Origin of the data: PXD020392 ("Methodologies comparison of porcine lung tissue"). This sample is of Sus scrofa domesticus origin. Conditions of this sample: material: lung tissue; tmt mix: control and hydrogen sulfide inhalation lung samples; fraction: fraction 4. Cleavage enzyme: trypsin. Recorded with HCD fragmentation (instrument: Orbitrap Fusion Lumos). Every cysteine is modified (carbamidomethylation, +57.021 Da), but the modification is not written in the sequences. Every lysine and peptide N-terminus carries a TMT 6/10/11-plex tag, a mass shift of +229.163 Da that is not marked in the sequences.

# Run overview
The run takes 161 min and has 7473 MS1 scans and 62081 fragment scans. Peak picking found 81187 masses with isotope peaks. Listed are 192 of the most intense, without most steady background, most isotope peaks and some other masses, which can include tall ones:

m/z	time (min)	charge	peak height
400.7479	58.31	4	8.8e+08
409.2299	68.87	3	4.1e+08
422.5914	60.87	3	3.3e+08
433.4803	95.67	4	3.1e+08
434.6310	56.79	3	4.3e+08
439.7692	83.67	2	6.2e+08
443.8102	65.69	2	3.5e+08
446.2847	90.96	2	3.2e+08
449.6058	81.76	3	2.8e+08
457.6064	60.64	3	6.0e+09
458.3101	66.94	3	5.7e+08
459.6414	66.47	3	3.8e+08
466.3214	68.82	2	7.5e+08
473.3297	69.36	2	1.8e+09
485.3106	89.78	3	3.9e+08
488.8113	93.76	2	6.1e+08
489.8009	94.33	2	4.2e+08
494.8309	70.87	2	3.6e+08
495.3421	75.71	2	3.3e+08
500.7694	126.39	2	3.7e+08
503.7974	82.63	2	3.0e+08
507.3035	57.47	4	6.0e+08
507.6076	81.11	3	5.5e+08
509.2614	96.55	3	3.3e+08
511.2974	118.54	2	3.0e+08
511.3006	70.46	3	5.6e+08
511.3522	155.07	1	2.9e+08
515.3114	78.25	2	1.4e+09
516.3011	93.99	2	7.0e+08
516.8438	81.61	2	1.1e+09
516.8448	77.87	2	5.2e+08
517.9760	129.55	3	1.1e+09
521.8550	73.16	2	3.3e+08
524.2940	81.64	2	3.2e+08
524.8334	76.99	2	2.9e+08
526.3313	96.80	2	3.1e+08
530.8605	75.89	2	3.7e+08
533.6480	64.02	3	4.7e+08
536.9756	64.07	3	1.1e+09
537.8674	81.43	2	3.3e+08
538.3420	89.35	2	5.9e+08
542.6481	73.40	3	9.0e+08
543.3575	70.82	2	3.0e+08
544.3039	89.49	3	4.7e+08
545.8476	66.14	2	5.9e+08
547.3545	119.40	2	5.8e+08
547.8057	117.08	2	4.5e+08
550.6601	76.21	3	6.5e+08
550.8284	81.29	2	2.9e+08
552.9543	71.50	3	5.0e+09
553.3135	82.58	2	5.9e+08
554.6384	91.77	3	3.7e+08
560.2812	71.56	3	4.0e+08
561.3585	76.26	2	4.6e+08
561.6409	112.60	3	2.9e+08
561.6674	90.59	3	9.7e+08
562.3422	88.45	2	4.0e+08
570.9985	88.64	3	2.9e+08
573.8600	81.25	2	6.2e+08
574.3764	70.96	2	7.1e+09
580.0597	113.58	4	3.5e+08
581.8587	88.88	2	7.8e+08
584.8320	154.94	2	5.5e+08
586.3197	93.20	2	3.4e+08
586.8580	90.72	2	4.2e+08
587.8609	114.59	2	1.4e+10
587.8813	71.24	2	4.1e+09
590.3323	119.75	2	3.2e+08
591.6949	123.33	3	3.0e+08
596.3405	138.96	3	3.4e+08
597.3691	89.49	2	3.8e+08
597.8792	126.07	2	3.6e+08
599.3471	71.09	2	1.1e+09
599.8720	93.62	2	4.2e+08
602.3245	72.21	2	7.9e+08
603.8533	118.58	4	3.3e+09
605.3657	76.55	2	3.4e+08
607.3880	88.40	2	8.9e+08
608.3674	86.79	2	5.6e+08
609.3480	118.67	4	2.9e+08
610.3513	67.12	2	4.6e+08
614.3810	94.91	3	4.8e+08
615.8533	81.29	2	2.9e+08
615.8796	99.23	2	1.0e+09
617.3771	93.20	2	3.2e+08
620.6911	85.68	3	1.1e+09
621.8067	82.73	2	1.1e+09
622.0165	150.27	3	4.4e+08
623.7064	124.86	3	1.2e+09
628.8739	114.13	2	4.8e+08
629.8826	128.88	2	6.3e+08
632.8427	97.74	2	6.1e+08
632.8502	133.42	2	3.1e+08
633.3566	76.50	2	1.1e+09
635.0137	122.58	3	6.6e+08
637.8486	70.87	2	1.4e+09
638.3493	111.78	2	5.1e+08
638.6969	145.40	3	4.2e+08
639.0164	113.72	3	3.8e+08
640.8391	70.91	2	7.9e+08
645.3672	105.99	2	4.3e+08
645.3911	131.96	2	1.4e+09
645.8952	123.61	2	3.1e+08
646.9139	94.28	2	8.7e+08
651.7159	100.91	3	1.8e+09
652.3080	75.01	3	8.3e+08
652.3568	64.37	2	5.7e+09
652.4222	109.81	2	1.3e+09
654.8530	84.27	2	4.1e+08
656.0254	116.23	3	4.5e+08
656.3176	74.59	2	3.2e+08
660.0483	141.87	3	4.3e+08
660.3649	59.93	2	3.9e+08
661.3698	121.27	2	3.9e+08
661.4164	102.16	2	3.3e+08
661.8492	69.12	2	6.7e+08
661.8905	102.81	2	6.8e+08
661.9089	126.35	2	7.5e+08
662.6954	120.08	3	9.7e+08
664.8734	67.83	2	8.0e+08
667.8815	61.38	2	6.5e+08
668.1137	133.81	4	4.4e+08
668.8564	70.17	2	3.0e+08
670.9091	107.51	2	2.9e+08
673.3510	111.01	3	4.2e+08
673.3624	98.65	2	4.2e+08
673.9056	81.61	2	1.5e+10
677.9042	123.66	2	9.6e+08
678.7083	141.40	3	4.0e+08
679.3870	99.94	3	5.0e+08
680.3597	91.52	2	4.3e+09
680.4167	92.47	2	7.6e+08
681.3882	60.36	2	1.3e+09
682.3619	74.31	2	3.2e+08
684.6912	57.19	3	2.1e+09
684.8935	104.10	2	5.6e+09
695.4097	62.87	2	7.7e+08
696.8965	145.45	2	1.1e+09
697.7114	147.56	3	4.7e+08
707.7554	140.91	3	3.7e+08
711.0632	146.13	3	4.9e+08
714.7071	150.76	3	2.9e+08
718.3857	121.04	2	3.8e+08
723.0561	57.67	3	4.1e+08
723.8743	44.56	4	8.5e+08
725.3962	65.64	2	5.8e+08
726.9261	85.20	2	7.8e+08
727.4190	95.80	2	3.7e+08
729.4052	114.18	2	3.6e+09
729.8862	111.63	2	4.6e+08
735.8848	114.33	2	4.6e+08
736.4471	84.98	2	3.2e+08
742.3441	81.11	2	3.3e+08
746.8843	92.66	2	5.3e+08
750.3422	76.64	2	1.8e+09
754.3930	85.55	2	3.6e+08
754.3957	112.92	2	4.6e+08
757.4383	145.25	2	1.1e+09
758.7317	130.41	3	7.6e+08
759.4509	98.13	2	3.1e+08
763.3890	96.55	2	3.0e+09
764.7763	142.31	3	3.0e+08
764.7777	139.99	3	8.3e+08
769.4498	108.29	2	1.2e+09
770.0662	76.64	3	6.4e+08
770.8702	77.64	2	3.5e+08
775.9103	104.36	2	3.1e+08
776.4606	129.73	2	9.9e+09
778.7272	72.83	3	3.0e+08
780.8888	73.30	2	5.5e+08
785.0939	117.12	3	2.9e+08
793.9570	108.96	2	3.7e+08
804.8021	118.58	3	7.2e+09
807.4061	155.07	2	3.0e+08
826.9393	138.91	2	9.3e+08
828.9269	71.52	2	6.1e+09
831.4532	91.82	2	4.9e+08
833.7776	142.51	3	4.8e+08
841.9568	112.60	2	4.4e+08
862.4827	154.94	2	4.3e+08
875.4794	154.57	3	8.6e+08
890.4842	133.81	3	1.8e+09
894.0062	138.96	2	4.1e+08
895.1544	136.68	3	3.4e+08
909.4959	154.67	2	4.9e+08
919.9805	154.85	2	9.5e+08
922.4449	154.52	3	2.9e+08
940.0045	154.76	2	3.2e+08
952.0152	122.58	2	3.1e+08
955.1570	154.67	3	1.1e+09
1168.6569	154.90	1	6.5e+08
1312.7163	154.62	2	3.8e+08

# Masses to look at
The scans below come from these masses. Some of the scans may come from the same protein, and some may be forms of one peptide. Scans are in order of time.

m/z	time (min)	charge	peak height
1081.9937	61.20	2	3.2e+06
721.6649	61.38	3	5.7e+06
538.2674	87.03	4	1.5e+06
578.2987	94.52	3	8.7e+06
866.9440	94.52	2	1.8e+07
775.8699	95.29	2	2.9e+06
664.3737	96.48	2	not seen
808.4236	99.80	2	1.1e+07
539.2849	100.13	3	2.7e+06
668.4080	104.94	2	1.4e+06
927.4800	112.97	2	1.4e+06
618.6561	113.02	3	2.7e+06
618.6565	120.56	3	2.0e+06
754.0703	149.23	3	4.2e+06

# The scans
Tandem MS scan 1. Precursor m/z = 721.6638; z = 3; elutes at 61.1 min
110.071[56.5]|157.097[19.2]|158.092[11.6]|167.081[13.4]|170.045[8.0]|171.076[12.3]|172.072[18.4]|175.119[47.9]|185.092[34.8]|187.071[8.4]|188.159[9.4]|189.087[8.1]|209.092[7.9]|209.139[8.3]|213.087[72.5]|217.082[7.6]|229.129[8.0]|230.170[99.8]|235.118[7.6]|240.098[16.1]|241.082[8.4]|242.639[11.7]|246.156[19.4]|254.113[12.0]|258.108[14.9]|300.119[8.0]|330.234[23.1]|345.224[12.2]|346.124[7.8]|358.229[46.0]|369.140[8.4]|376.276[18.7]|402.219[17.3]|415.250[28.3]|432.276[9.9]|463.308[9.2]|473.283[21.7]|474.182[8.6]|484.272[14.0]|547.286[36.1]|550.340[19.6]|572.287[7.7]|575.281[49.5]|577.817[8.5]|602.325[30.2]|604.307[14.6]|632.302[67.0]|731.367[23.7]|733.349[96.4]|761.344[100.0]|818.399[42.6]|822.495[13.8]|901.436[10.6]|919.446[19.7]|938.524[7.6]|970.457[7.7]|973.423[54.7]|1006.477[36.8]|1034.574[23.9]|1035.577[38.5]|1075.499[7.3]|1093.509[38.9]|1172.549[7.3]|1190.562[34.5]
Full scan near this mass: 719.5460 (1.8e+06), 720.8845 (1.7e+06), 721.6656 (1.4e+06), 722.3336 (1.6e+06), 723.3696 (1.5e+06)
Annotation: 175.119 y1, 246.156 y2, 345.224 y3, 473.283 y4, 602.325 y5, 731.367 y6, 818.399 y7, 919.446 y8, 1006.477 y9, 1093.509 y10, 1190.562 y11, 358.229 b1, 415.250 b2, 575.281 b3, 632.302 b4, 761.344 b5, 973.423 b7, 158.092 y1-NH3, 229.129 y2-NH3, 901.436 y8-H2O, 1075.499 y10-H2O, 1172.549 y11-H2O, 330.234 a1, 547.286 a3, 604.307 a4, 733.349 a5, 157.097 int(PS-CO), 167.081 int(PS-H2O), 171.076 int(ST-H2O), 185.092 int(PS), 187.071 int(GE), 189.087 int(ST), 213.087 int(PD), 217.082 int(SE), 240.098 int(EQ-H2O), 258.108 int(EQ), 300.119 int(DPS), 346.124 int(SEE), 474.182 int(SEEQ), 230.170 cleaved tag
Top hit: QGCGEPDPSSTSEEQVAR
Estimated probability: 99%
From: Bcl-2 homologous antagonist/killer (BAK1, A0A0B8RT71)

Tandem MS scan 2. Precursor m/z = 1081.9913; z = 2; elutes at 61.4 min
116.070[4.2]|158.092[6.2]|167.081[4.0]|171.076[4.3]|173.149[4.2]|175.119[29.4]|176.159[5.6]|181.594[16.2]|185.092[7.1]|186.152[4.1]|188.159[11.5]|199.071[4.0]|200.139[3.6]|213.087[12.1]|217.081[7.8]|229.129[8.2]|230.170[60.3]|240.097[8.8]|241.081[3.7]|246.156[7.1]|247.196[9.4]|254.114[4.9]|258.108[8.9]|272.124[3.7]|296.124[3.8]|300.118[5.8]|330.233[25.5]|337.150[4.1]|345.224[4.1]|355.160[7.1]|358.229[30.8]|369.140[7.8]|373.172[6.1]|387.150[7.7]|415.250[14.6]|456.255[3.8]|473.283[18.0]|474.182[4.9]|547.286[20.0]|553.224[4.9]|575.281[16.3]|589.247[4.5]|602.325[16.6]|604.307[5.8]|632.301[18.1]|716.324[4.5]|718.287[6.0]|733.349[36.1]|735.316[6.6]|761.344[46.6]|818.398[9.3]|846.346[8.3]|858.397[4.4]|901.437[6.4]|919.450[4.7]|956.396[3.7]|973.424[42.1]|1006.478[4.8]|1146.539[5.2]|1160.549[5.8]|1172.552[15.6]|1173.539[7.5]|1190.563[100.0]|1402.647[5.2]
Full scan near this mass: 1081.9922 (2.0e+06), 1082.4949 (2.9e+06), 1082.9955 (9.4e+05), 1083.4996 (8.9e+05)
Same neutral mass as scan 1, at another charge and at about the same time. Shared peaks include scan 1's y2, y3, y4, y5, y7, y8, y9 and y11.
Annotation: 175.119 y1, 246.156 y2, 345.224 y3, 473.283 y4, 602.325 y5, 818.398 y7, 919.450 y8, 1006.478 y9, 1190.563 y11, 1402.647 y13, 358.229 b1, 415.250 b2, 575.281 b3, 632.301 b4, 761.344 b5, 858.397 b6, 973.424 b7, 158.092 y1-NH3, 229.129 y2-NH3, 456.255 y4-NH3, 901.437 y8-H2O, 1172.552 y11-H2O, 1173.539 y11-NH3, 956.396 b7-NH3, 330.233 a1, 547.286 a3, 604.307 a4, 733.349 a5, 167.081 int(PS-H2O), 185.092 int(PS), 199.071 int(SE-H2O), 213.087 int(PD), 217.081 int(SE), 240.097 int(EQ-H2O), 254.114 int(PSS-H2O), 258.108 int(EQ), 272.124 int(PSS), 300.118 int(DPS), 369.140 int(EEQ-H2O), 373.172 int(PSST), 387.150 int(EEQ), 474.182 int(SEEQ), 589.247 int(PSSTSE), 230.170 cleaved tag
Top hit: QGCGEPDPSSTSEEQVAR
Estimated probability: 99%
From: Bcl-2 homologous antagonist/killer (BAK1, A0A0B8RT71)

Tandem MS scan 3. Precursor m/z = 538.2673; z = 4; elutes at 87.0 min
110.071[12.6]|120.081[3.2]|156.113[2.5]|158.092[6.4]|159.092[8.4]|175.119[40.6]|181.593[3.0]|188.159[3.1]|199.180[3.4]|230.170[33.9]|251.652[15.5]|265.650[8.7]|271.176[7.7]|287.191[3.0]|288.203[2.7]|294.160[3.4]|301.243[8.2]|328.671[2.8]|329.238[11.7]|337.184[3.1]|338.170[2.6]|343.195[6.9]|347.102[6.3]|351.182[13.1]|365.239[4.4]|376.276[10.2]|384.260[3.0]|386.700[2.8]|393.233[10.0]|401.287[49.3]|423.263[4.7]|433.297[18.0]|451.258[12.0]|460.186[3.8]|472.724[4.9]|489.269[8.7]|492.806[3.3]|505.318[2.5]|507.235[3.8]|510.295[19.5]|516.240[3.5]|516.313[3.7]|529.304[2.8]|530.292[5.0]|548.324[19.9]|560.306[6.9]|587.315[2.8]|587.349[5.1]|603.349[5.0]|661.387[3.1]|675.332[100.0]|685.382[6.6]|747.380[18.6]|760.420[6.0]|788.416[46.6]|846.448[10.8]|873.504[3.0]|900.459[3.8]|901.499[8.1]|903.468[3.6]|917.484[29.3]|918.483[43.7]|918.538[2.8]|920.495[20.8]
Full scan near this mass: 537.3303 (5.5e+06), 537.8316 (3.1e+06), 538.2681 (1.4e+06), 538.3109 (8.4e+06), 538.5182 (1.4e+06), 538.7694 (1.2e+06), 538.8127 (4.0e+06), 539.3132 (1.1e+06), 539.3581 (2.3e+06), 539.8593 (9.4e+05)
Annotation: 376.276 y1, 433.297 y2, 548.324 y3, 685.382 y4, 343.195 y4²⁺, 393.233 b1, 530.292 b2, 265.650 b2²⁺, 587.315 b3, 294.160 b3²⁺, 351.182 b4²⁺, 386.700 b5²⁺, 472.724 b7²⁺, 516.240 b8²⁺, 507.235 b8-H2O²⁺, 365.239 a1, 110.071 imm. H, 120.081 imm. F, 159.092 imm. W, 230.170 cleaved tag
Top hit: YHGNAGDSFTWHN[Deamidated]GK
Estimated probability: 99%
From: Angiopoietin like 2 (ANGPTL2, A0A8D1E6F6)

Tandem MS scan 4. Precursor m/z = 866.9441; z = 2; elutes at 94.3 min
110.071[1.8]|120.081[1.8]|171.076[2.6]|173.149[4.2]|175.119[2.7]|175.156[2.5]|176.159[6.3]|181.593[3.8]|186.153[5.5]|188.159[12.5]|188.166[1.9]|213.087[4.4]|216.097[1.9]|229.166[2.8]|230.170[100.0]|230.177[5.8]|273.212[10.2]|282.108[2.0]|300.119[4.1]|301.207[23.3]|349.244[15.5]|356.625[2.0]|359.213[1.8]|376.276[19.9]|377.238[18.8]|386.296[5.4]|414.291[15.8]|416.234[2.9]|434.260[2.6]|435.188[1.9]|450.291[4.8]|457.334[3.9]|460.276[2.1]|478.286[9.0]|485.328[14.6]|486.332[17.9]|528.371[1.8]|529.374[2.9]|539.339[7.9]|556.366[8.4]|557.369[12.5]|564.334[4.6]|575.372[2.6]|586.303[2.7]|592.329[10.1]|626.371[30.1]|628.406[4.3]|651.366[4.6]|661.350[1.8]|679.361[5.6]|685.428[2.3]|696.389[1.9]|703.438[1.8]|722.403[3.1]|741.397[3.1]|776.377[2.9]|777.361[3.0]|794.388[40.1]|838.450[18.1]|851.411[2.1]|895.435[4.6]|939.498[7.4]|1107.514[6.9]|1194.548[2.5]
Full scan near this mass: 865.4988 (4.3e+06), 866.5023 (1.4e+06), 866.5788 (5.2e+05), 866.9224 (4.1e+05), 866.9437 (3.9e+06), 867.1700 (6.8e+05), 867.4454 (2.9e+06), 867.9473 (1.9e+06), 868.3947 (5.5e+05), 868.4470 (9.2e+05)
Annotation: 376.276 y1, 539.339 y2, 626.371 y3, 741.397 y4, 838.450 y5, 939.498 y6, 377.238 b1, 478.286 b2, 592.329 b3, 679.361 b4, 794.388 b5, 895.435 b6, 1107.514 b8, 1194.548 b9, 460.276 b2-H2O, 661.350 b4-H2O, 776.377 b5-H2O, 777.361 b5-NH3, 349.244 a1, 450.291 a2, 564.334 a3, 651.366 a4, 213.087 int(PD), 216.097 int(TN), 282.108 int(PDS-H2O), 300.119 int(PDS), 120.081 imm. F, 230.170 cleaved tag
Top hit: FTNSDTPDSYK
Estimated probability: 99%
From: Torsin-1A-interacting protein 1 (TOR1AIP1, A0A0B8RS71)

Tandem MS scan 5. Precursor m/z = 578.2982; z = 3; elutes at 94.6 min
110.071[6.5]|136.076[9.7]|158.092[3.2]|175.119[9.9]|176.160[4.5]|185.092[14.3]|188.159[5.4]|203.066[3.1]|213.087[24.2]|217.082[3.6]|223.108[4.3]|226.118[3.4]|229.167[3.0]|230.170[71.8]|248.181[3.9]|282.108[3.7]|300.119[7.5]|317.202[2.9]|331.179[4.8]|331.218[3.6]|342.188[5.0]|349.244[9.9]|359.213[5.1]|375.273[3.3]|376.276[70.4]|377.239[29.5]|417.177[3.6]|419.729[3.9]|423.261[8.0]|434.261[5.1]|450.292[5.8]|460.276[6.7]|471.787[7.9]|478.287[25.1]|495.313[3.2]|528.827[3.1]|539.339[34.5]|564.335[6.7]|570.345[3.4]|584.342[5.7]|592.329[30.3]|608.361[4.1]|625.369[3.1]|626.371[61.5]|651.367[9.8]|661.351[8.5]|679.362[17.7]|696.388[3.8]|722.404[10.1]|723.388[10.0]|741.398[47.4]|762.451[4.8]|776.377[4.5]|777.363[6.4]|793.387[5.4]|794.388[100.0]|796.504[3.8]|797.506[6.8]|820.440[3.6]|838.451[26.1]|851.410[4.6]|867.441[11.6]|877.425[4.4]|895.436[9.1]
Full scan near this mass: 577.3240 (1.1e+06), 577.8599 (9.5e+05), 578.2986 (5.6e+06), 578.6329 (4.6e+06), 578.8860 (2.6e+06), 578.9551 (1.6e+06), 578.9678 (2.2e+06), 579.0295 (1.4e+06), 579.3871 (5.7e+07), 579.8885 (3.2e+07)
Same neutral mass as scan 4, at another charge and at about the same time. The peaks in common include scan 4's b4, b5, b6, y1, y2, y3, y4 and y5.
Annotation: 376.276 y1, 539.339 y2, 626.371 y3, 741.398 y4, 838.451 y5, 419.729 y5²⁺, 377.239 b1, 478.287 b2, 592.329 b3, 679.362 b4, 794.388 b5, 895.436 b6, 608.361 y3-H2O, 723.388 y4-H2O, 820.440 y5-H2O, 460.276 b2-H2O, 661.351 b4-H2O, 776.377 b5-H2O, 777.363 b5-NH3, 877.425 b6-H2O, 349.244 a1, 450.292 a2, 564.335 a3, 651.367 a4, 867.441 a6, 185.092 int(PD-CO), 203.066 int(SD), 213.087 int(PD), 217.082 int(DT), 282.108 int(PDS-H2O), 300.119 int(PDS), 136.076 imm. Y, 230.170 cleaved tag
Top hit: FTNSDTPDSYK
Estimated probability: 99%
From: Torsin-1A-interacting protein 1 (TOR1AIP1, A0A0B8RS71)

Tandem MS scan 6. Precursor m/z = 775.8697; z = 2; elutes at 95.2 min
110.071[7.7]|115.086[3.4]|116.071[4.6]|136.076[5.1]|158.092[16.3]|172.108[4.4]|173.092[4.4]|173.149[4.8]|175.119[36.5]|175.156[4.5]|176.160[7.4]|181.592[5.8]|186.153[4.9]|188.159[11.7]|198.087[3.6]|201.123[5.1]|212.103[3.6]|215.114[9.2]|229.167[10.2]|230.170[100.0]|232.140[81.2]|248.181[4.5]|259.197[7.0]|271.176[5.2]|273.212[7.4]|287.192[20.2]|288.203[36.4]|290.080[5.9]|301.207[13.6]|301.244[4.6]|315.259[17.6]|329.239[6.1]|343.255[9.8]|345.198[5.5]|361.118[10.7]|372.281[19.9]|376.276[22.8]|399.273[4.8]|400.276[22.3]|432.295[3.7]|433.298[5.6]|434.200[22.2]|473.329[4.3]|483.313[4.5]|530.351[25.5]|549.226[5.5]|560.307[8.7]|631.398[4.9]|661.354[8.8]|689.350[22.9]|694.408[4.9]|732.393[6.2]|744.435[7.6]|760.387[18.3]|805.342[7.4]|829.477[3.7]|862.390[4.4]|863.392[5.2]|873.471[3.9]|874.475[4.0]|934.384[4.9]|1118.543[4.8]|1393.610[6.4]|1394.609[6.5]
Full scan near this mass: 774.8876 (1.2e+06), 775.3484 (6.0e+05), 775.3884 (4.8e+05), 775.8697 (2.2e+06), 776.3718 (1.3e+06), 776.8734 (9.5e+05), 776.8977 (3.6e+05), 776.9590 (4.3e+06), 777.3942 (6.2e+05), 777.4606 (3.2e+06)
Annotation: 175.119 y1, 232.140 y2, 434.200 y4, 549.226 y5, 862.390 y8, 287.192 b1, 400.276 b2, 560.307 b3, 689.350 b4, 760.387 b5, 873.471 b6, 158.092 y1-NH3, 215.114 y2-NH3, 259.197 a1, 372.281 a2, 661.354 a4, 732.393 a5, 361.118 int(CEA), 230.170 cleaved tag, 874.475 b6+i
Top hit: GICEALEDSDGR
Estimated probability: 99%
From: Matrilin-2 (MATN2, A0A287AXD3)

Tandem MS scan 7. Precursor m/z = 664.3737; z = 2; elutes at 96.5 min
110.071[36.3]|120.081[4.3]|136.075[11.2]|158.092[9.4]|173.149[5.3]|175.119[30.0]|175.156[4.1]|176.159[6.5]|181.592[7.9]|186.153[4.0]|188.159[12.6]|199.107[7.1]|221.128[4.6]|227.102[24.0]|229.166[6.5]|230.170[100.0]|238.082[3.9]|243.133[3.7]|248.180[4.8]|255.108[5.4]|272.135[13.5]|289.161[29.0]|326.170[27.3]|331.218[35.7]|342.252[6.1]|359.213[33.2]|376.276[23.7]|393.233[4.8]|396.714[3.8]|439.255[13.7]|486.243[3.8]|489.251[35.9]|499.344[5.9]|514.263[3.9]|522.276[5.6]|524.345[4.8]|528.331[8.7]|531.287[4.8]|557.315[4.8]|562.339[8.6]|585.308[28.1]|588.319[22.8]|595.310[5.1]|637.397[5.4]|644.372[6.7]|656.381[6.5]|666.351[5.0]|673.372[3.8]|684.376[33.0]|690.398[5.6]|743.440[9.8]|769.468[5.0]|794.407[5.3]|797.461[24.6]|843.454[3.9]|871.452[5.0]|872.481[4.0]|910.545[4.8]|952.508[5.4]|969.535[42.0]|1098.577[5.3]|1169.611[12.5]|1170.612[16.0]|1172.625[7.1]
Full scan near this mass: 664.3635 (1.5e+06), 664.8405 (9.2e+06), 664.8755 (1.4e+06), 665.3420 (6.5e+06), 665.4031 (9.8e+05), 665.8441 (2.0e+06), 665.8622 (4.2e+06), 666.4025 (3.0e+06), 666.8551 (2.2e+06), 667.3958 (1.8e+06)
Annotation: 175.119 y1, 289.161 y2, 531.287 y4, 644.372 y5, 743.440 y6, 872.481 y7, 969.535 y8, 359.213 b1, 585.308 b3, 684.376 b4, 797.461 b5, 910.545 b6, 158.092 y1-NH3, 272.135 y2-NH3, 514.263 y4-NH3, 952.508 y8-NH3, 331.218 a1, 557.315 a3, 656.381 a4, 769.468 a5, 326.170 int(PEV), 439.255 int(PEVL), 230.170 cleaved tag
Top hit: EPEVLLENR
Estimated probability: 99%
From: Angiopoietin like 2 (ANGPTL2, A0A8D1E6F6)

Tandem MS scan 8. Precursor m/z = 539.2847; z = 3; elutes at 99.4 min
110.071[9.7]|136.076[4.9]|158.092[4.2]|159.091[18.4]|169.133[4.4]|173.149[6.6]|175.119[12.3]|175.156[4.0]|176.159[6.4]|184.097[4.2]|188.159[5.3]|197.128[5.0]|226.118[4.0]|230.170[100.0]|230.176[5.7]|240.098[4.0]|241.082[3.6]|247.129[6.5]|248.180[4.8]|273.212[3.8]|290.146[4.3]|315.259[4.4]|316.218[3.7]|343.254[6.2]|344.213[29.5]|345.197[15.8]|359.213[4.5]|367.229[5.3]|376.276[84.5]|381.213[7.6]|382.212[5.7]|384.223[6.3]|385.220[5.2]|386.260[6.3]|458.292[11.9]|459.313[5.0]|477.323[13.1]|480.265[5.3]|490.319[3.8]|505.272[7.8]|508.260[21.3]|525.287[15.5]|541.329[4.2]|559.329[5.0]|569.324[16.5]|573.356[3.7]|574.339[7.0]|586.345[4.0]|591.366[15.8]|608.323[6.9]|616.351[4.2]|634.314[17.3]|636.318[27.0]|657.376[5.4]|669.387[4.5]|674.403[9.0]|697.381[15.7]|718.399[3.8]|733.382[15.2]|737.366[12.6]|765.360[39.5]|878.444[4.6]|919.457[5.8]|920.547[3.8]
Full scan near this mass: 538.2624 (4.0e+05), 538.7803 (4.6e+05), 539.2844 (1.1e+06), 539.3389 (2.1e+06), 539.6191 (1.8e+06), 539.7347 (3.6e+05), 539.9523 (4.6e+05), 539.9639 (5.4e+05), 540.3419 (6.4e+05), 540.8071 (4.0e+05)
Annotation: 175.119 y1, 505.272 y4, 634.314 y5, 733.382 y6, 919.457 y7, 344.213 b1, 569.324 b3, 697.381 b4, 158.092 y1-NH3, 316.218 a1, 541.329 a3, 669.387 a4, 159.091 imm. W, 230.170 cleaved tag
Top hit: NPQQWVEQTTR
Estimated probability: 98%
From: Torsin-1A-interacting protein 1 (TOR1AIP1, A0A0B8RS71)
Looks chimeric with: DYQELM[Oxidation]NTK [z=3] - 376.276 y1, 477.323 y2, 508.260 b2, 591.366 y3, 636.318 b3, 765.360 b4, 878.444 b5

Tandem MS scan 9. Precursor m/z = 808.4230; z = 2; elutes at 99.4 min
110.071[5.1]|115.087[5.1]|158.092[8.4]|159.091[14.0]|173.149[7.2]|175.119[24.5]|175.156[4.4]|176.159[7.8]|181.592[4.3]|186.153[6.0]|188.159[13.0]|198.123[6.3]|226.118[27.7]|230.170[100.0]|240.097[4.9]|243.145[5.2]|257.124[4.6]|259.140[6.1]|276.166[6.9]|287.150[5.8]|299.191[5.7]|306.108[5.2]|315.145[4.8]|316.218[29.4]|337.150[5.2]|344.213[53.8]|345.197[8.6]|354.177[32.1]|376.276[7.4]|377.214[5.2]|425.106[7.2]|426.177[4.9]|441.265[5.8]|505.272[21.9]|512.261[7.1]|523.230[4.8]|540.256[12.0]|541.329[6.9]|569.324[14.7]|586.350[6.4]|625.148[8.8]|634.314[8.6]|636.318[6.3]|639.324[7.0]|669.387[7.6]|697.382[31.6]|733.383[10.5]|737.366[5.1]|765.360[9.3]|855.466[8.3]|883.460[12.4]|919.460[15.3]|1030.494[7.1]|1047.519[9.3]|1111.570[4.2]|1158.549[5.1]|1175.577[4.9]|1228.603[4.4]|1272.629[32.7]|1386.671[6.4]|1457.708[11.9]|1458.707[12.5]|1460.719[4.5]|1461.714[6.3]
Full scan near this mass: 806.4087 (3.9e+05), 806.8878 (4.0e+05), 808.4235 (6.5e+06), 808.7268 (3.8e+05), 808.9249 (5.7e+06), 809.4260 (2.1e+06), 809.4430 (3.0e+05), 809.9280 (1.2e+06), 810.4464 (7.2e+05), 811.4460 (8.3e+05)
Same neutral mass as scan 8, in a different charge state and at about the same time. The peaks in common include scan 8's b1, b3, b4, y1, y4, y5, y6 and y7.
Annotation: 175.119 y1, 276.166 y2, 377.214 y3, 505.272 y4, 634.314 y5, 733.383 y6, 919.460 y7, 1047.519 y8, 1175.577 y9, 1272.629 y10, 344.213 b1, 441.265 b2, 569.324 b3, 697.382 b4, 883.460 b5, 1111.570 b7, 158.092 y1-NH3, 259.140 y2-NH3, 1030.494 y8-NH3, 1158.549 y9-NH3, 316.218 a1, 541.329 a3, 669.387 a4, 855.466 a5, 198.123 int(PQ-CO), 226.118 int(PQ), 257.124 int(QQ), 287.150 int(QW-CO), 315.145 int(QW), 354.177 int(PQQ), 540.256 int(PQQW), 639.324 int(PQQWV), 159.091 imm. W, 230.170 cleaved tag
Top hit: NPQQWVEQTTR
Estimated probability: 99%
From: Torsin-1A-interacting protein 1 (TOR1AIP1, A0A0B8RS71)

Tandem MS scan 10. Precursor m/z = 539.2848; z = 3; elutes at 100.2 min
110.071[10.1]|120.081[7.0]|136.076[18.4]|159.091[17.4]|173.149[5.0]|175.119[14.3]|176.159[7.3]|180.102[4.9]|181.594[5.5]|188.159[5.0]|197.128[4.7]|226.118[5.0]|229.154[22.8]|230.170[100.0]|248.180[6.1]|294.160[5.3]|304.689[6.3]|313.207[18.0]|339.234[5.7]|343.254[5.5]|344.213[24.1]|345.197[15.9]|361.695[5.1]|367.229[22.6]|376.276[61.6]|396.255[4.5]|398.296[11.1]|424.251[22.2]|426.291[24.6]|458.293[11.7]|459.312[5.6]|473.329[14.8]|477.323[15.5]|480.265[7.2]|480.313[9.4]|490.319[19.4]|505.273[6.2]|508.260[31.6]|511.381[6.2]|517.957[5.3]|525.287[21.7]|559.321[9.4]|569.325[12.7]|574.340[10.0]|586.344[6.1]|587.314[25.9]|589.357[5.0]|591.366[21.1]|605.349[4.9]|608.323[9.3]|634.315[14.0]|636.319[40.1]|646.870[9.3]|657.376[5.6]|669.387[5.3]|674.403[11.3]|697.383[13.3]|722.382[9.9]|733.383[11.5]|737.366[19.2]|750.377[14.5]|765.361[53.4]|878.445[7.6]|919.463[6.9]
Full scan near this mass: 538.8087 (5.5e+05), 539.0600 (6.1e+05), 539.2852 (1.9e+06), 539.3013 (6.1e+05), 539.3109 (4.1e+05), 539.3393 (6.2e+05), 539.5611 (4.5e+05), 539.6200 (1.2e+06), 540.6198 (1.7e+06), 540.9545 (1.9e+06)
Same precursor as scan 8. Recurring here: that scan's b1, b3, b4, y1, y4, y5, y6 and y7.
Annotation: 175.119 y1, 505.273 y4, 634.315 y5, 733.383 y6, 919.463 y7, 344.213 b1, 569.325 b3, 697.383 b4, 669.387 a4, 159.091 imm. W, 230.170 cleaved tag
Top hit: NPQQWVEQTTR
Estimated probability: 90%
From: Torsin-1A-interacting protein 1 (TOR1AIP1, A0A0B8RS71)
Looks chimeric with: DYQELM[Oxidation]NTK [z=3] - 376.276 y1, 477.323 y2, 508.260 b2, 591.366 y3, 636.319 b3, 765.361 b4, 878.445 b5

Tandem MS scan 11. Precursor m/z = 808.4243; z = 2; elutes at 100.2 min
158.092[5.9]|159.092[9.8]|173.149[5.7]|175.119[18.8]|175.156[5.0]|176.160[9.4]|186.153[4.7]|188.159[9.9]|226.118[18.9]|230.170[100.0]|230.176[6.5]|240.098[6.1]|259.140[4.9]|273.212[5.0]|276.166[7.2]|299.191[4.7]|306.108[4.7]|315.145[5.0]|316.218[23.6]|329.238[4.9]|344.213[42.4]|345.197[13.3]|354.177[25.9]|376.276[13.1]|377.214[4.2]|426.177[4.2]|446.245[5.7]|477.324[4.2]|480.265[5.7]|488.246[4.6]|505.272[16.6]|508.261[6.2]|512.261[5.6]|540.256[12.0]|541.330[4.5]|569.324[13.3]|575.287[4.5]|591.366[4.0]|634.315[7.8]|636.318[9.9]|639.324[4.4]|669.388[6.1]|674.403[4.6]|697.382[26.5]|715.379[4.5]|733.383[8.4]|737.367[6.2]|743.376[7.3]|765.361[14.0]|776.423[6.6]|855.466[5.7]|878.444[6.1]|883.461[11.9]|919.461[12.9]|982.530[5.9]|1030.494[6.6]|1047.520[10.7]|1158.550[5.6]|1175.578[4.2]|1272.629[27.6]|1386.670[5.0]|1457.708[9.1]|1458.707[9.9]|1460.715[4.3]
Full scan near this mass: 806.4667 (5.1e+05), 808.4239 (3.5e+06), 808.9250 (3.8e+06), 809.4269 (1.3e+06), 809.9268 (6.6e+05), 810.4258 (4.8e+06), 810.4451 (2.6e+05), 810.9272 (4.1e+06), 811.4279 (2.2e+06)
The same neutral mass as scan 10, at another charge and at about the same time. Recurring here: scan 10's b1, b3, b4, y1, y4, y5, y6 and y7.
Annotation: 175.119 y1, 276.166 y2, 377.214 y3, 505.272 y4, 634.315 y5, 733.383 y6, 919.461 y7, 1047.520 y8, 1175.578 y9, 1272.629 y10, 344.213 b1, 569.324 b3, 697.382 b4, 883.461 b5, 982.530 b6, 158.092 y1-NH3, 259.140 y2-NH3, 488.246 y4-NH3, 715.379 y6-H2O, 1030.494 y8-NH3, 1158.550 y9-NH3, 316.218 a1, 541.330 a3, 669.388 a4, 855.466 a5, 226.118 int(PQ), 315.145 int(QW), 354.177 int(PQQ), 540.256 int(PQQW), 639.324 int(PQQWV), 159.092 imm. W, 230.170 cleaved tag
Top hit: NPQQWVEQTTR
Estimated probability: 99%
From: Torsin-1A-interacting protein 1 (TOR1AIP1, A0A0B8RS71)

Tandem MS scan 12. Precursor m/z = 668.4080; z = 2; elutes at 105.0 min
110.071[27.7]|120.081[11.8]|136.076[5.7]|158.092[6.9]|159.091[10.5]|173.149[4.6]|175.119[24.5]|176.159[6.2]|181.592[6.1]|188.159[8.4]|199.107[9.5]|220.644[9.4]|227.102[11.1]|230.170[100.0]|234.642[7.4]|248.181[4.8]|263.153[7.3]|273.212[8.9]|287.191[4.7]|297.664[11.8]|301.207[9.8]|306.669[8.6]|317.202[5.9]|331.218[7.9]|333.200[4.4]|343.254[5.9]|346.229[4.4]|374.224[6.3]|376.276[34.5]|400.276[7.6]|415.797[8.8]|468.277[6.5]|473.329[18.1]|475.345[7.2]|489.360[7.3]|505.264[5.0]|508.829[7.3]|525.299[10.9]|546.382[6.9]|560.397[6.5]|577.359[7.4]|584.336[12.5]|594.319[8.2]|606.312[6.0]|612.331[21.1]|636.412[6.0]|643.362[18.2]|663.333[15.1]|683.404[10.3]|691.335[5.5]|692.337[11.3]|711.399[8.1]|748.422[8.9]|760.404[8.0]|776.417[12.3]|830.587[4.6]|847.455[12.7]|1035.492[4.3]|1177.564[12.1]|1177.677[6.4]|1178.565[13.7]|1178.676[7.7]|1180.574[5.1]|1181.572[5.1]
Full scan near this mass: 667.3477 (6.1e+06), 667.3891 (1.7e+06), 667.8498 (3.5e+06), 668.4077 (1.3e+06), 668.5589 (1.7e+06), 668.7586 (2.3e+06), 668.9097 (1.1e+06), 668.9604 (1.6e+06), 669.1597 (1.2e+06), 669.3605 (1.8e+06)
Annotation: 376.276 y1, 489.360 y2, 560.397 y3, 287.191 b1, 374.224 b2, 505.264 b3, 606.312 b4, 663.333 b5, 776.417 b6, 847.455 b7, 346.229 a2, 748.422 a6, 230.170 cleaved tag
Top hit: GSMTGLALK
Estimated probability: 99%
From: Matrilin-2 (MATN2, A0A287AXD3)
Looks chimeric with: THGSVPPPEFDSGVDTFSVHADKPK [z=5] - 468.277 b2, 473.329 y2, 525.299 b3, 612.331 b4, 711.399 b5, 830.587 y3

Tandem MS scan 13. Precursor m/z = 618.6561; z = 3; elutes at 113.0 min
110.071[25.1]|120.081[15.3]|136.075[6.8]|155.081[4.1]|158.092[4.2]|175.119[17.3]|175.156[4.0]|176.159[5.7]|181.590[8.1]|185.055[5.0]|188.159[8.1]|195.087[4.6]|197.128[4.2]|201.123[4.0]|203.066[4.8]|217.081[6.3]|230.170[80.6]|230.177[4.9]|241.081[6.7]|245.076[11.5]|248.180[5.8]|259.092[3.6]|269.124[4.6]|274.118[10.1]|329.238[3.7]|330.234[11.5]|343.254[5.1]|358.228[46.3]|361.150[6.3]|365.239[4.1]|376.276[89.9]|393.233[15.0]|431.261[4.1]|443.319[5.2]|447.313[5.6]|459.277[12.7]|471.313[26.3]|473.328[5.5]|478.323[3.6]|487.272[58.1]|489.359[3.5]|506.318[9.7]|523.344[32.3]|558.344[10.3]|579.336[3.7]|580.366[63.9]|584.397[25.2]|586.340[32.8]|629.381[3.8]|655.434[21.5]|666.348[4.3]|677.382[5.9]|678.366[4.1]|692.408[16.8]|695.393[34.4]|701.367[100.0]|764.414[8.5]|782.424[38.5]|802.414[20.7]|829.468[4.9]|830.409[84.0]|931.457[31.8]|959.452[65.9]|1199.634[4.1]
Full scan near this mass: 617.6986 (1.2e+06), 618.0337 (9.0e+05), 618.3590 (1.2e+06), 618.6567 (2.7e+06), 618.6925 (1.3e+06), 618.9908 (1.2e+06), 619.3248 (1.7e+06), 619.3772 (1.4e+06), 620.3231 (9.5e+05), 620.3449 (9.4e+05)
Annotation: 376.276 y1, 523.344 y2, 580.366 y3, 695.393 y4, 782.424 y5, 358.228 b1, 487.272 b2, 586.340 b3, 701.367 b4, 830.409 b5, 959.452 b6, 506.318 y2-NH3, 677.382 y4-H2O, 678.366 y4-NH3, 764.414 y5-H2O, 330.234 a1, 459.277 a2, 558.344 a3, 802.414 a5, 931.457 a6, 185.055 int(SN[Deamidated]-H2O), 201.123 int(LS), 203.066 int(SN[Deamidated]), 217.081 int(DE-CO), 241.081 int(EE-H2O), 245.076 int(DE), 259.092 int(EE), 120.081 imm. F, 230.170 cleaved tag
Top hit: QEVDEELSN[Deamidated]GFK
Estimated probability: 90%
From: Torsin-1A-interacting protein 1 (TOR1AIP1, A0A0B8RS71)

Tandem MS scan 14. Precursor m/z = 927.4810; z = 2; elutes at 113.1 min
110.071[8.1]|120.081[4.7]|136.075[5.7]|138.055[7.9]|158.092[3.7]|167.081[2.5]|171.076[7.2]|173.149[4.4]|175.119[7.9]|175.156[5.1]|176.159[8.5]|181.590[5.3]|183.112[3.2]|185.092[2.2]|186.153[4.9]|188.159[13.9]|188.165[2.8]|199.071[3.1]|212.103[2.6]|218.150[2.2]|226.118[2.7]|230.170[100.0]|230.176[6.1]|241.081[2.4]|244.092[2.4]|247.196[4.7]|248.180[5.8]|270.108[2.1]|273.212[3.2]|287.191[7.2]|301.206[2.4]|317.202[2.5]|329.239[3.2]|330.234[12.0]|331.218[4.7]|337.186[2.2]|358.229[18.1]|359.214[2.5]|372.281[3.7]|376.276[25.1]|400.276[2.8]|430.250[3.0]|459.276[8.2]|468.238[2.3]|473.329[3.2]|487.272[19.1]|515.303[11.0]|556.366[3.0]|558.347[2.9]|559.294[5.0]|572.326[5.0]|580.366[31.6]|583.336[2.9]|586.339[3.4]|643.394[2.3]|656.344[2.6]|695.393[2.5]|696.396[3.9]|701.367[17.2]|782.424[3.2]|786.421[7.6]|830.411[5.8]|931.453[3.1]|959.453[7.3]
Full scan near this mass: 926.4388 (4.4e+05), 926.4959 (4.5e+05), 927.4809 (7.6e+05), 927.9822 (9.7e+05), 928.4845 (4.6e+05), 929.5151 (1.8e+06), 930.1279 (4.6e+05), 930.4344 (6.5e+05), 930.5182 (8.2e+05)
The same neutral mass as scan 13, at another charge and at about the same time. Shared peaks include that scan's b3, b4, b5, b6, y1, y3, y4 and y5.
Annotation: 376.276 y1, 580.366 y3, 695.393 y4, 782.424 y5, 358.229 b1, 487.272 b2, 586.339 b3, 701.367 b4, 830.411 b5, 959.453 b6, 330.234 a1, 459.276 a2, 558.347 a3, 931.453 a6, 120.081 imm. F, 230.170 cleaved tag
Top hit: QEVDEELSN[Deamidated]GFK
Estimated probability: 99%
From: Torsin-1A-interacting protein 1 (TOR1AIP1, A0A0B8RS71)

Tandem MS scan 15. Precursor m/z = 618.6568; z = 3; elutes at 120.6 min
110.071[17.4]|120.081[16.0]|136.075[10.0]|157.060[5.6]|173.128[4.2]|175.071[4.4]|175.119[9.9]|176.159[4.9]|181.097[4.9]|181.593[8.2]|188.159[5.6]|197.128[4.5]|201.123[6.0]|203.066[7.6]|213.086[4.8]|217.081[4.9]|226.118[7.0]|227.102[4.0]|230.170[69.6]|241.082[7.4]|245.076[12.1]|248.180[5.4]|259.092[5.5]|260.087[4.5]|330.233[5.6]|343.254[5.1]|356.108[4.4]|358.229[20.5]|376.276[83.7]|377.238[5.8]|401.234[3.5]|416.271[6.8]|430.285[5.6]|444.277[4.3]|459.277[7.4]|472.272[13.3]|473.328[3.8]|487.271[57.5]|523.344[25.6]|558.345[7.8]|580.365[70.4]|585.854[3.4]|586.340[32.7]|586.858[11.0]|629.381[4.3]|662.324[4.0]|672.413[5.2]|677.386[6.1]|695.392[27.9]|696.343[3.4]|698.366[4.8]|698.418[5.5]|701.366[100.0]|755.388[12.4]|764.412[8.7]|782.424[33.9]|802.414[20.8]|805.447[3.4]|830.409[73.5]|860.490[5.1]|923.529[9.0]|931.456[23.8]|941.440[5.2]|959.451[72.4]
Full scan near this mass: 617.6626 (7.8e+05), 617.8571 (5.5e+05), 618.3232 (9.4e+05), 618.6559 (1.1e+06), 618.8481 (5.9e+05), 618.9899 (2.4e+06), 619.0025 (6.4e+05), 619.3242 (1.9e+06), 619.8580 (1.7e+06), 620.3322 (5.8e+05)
The same neutral mass as scan 14, at another charge, but 8 min later. Shared peaks include scan 14's b3, b4, b5, b6, y1, y3, y4 and y5.
Annotation: 376.276 y1, 523.344 y2, 580.365 y3, 695.392 y4, 782.424 y5, 358.229 b1, 487.271 b2, 586.340 b3, 701.366 b4, 830.409 b5, 959.451 b6, 677.386 y4-H2O, 764.412 y5-H2O, 941.440 b6-H2O, 330.233 a1, 459.277 a2, 558.345 a3, 802.414 a5, 931.456 a6, 173.128 int(LS-CO), 175.071 int(SN[Deamidated]-CO), 201.123 int(LS), 203.066 int(SN[Deamidated]), 217.081 int(DE-CO), 241.082 int(EE-H2O), 245.076 int(DE), 259.092 int(EE), 260.087 int(SN[Deamidated]G), 120.081 imm. F, 230.170 cleaved tag
Top hit: QEVDEELSN[Deamidated]GFK
Estimated probability: 99%
From: Torsin-1A-interacting protein 1 (TOR1AIP1, A0A0B8RS71)

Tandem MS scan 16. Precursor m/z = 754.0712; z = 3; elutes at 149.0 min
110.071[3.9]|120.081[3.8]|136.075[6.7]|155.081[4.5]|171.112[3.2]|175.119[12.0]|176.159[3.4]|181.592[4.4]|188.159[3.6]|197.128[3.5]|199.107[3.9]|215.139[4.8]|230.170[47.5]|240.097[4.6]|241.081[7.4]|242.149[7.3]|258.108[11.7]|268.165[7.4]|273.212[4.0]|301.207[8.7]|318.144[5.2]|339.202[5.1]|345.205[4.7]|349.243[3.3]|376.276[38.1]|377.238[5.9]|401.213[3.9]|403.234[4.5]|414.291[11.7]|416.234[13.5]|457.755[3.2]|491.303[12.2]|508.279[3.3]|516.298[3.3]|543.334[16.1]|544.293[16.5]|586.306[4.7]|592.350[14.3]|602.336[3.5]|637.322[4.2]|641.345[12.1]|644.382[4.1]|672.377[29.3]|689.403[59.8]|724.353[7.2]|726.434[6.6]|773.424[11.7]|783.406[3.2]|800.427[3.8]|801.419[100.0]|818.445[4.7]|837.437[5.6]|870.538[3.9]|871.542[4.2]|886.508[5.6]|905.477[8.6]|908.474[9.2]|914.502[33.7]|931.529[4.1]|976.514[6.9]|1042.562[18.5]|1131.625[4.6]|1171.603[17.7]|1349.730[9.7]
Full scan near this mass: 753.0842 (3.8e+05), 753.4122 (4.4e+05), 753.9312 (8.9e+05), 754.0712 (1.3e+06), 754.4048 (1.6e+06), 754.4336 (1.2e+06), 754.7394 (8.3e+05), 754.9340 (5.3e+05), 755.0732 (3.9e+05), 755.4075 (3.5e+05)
Annotation: 376.276 y1, 491.303 y2, 592.350 y3, 689.403 y4, 345.205 y4²⁺, 818.445 y5, 905.477 y6, 976.514 y7, 301.207 b1, 414.291 b2, 543.334 b3, 672.377 b4, 801.419 b5, 914.502 b6, 1042.562 b7, 1171.603 b8, 800.427 y5-H2O, 401.213 y5-NH3²⁺, 783.406 b5-H2O, 273.212 a1, 644.382 a4, 773.424 a5, 886.508 a6, 171.112 int(PT-CO), 199.107 int(PT), 240.097 int(QE-H2O), 242.149 int(LQ), 258.108 int(QE), 230.170 cleaved tag
Top hit: AIEEELQEIASEPTDK
Estimated probability: 99%
From: Matrilin-2 (MATN2, A0A287AXD3)

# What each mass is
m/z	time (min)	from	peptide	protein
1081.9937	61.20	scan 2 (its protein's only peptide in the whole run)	QGCGEPDPSSTSEEQVAR	BAK1 (rests on one peptide)
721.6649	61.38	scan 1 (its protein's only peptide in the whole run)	QGCGEPDPSSTSEEQVAR	BAK1 (rests on one peptide)
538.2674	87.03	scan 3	YHGNAGDSFTWHN[Deamidated]GK	ANGPTL2
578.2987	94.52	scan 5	FTNSDTPDSYK	TOR1AIP1
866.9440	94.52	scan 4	FTNSDTPDSYK	TOR1AIP1
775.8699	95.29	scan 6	GICEALEDSDGR	MATN2
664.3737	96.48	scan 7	EPEVLLENR	ANGPTL2
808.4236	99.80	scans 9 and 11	NPQQWVEQTTR	TOR1AIP1
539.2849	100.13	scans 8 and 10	NPQQWVEQTTR	TOR1AIP1
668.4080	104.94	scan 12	GSMTGLALK	MATN2
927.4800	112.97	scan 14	QEVDEELSN[Deamidated]GFK	TOR1AIP1
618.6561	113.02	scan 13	QEVDEELSN[Deamidated]GFK	TOR1AIP1
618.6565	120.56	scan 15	QEVDEELSN[Deamidated]GFK	TOR1AIP1
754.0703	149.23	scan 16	AIEEELQEIASEPTDK	MATN2

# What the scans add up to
- Scans 3 and 7: 2 peptides of Angiopoietin like 2 (ANGPTL2, A0A8D1E6F6). These scans cover residues 75-83 and 400-414 of its 493 residues.
- Scans 4, 5, 8, 9, 10, 11, 13, 14 and 15: 3 peptides of Torsin-1A-interacting protein 1 (TOR1AIP1, A0A0B8RS71). These scans cover residues 293-303, 481-492 and 562-572 of its 605 residues.
- Scans 6, 12 and 16: 3 peptides of Matrilin-2 (MATN2, A0A287AXD3). These scans cover residues 731-739, 797-812 and 833-844 of its 956 residues.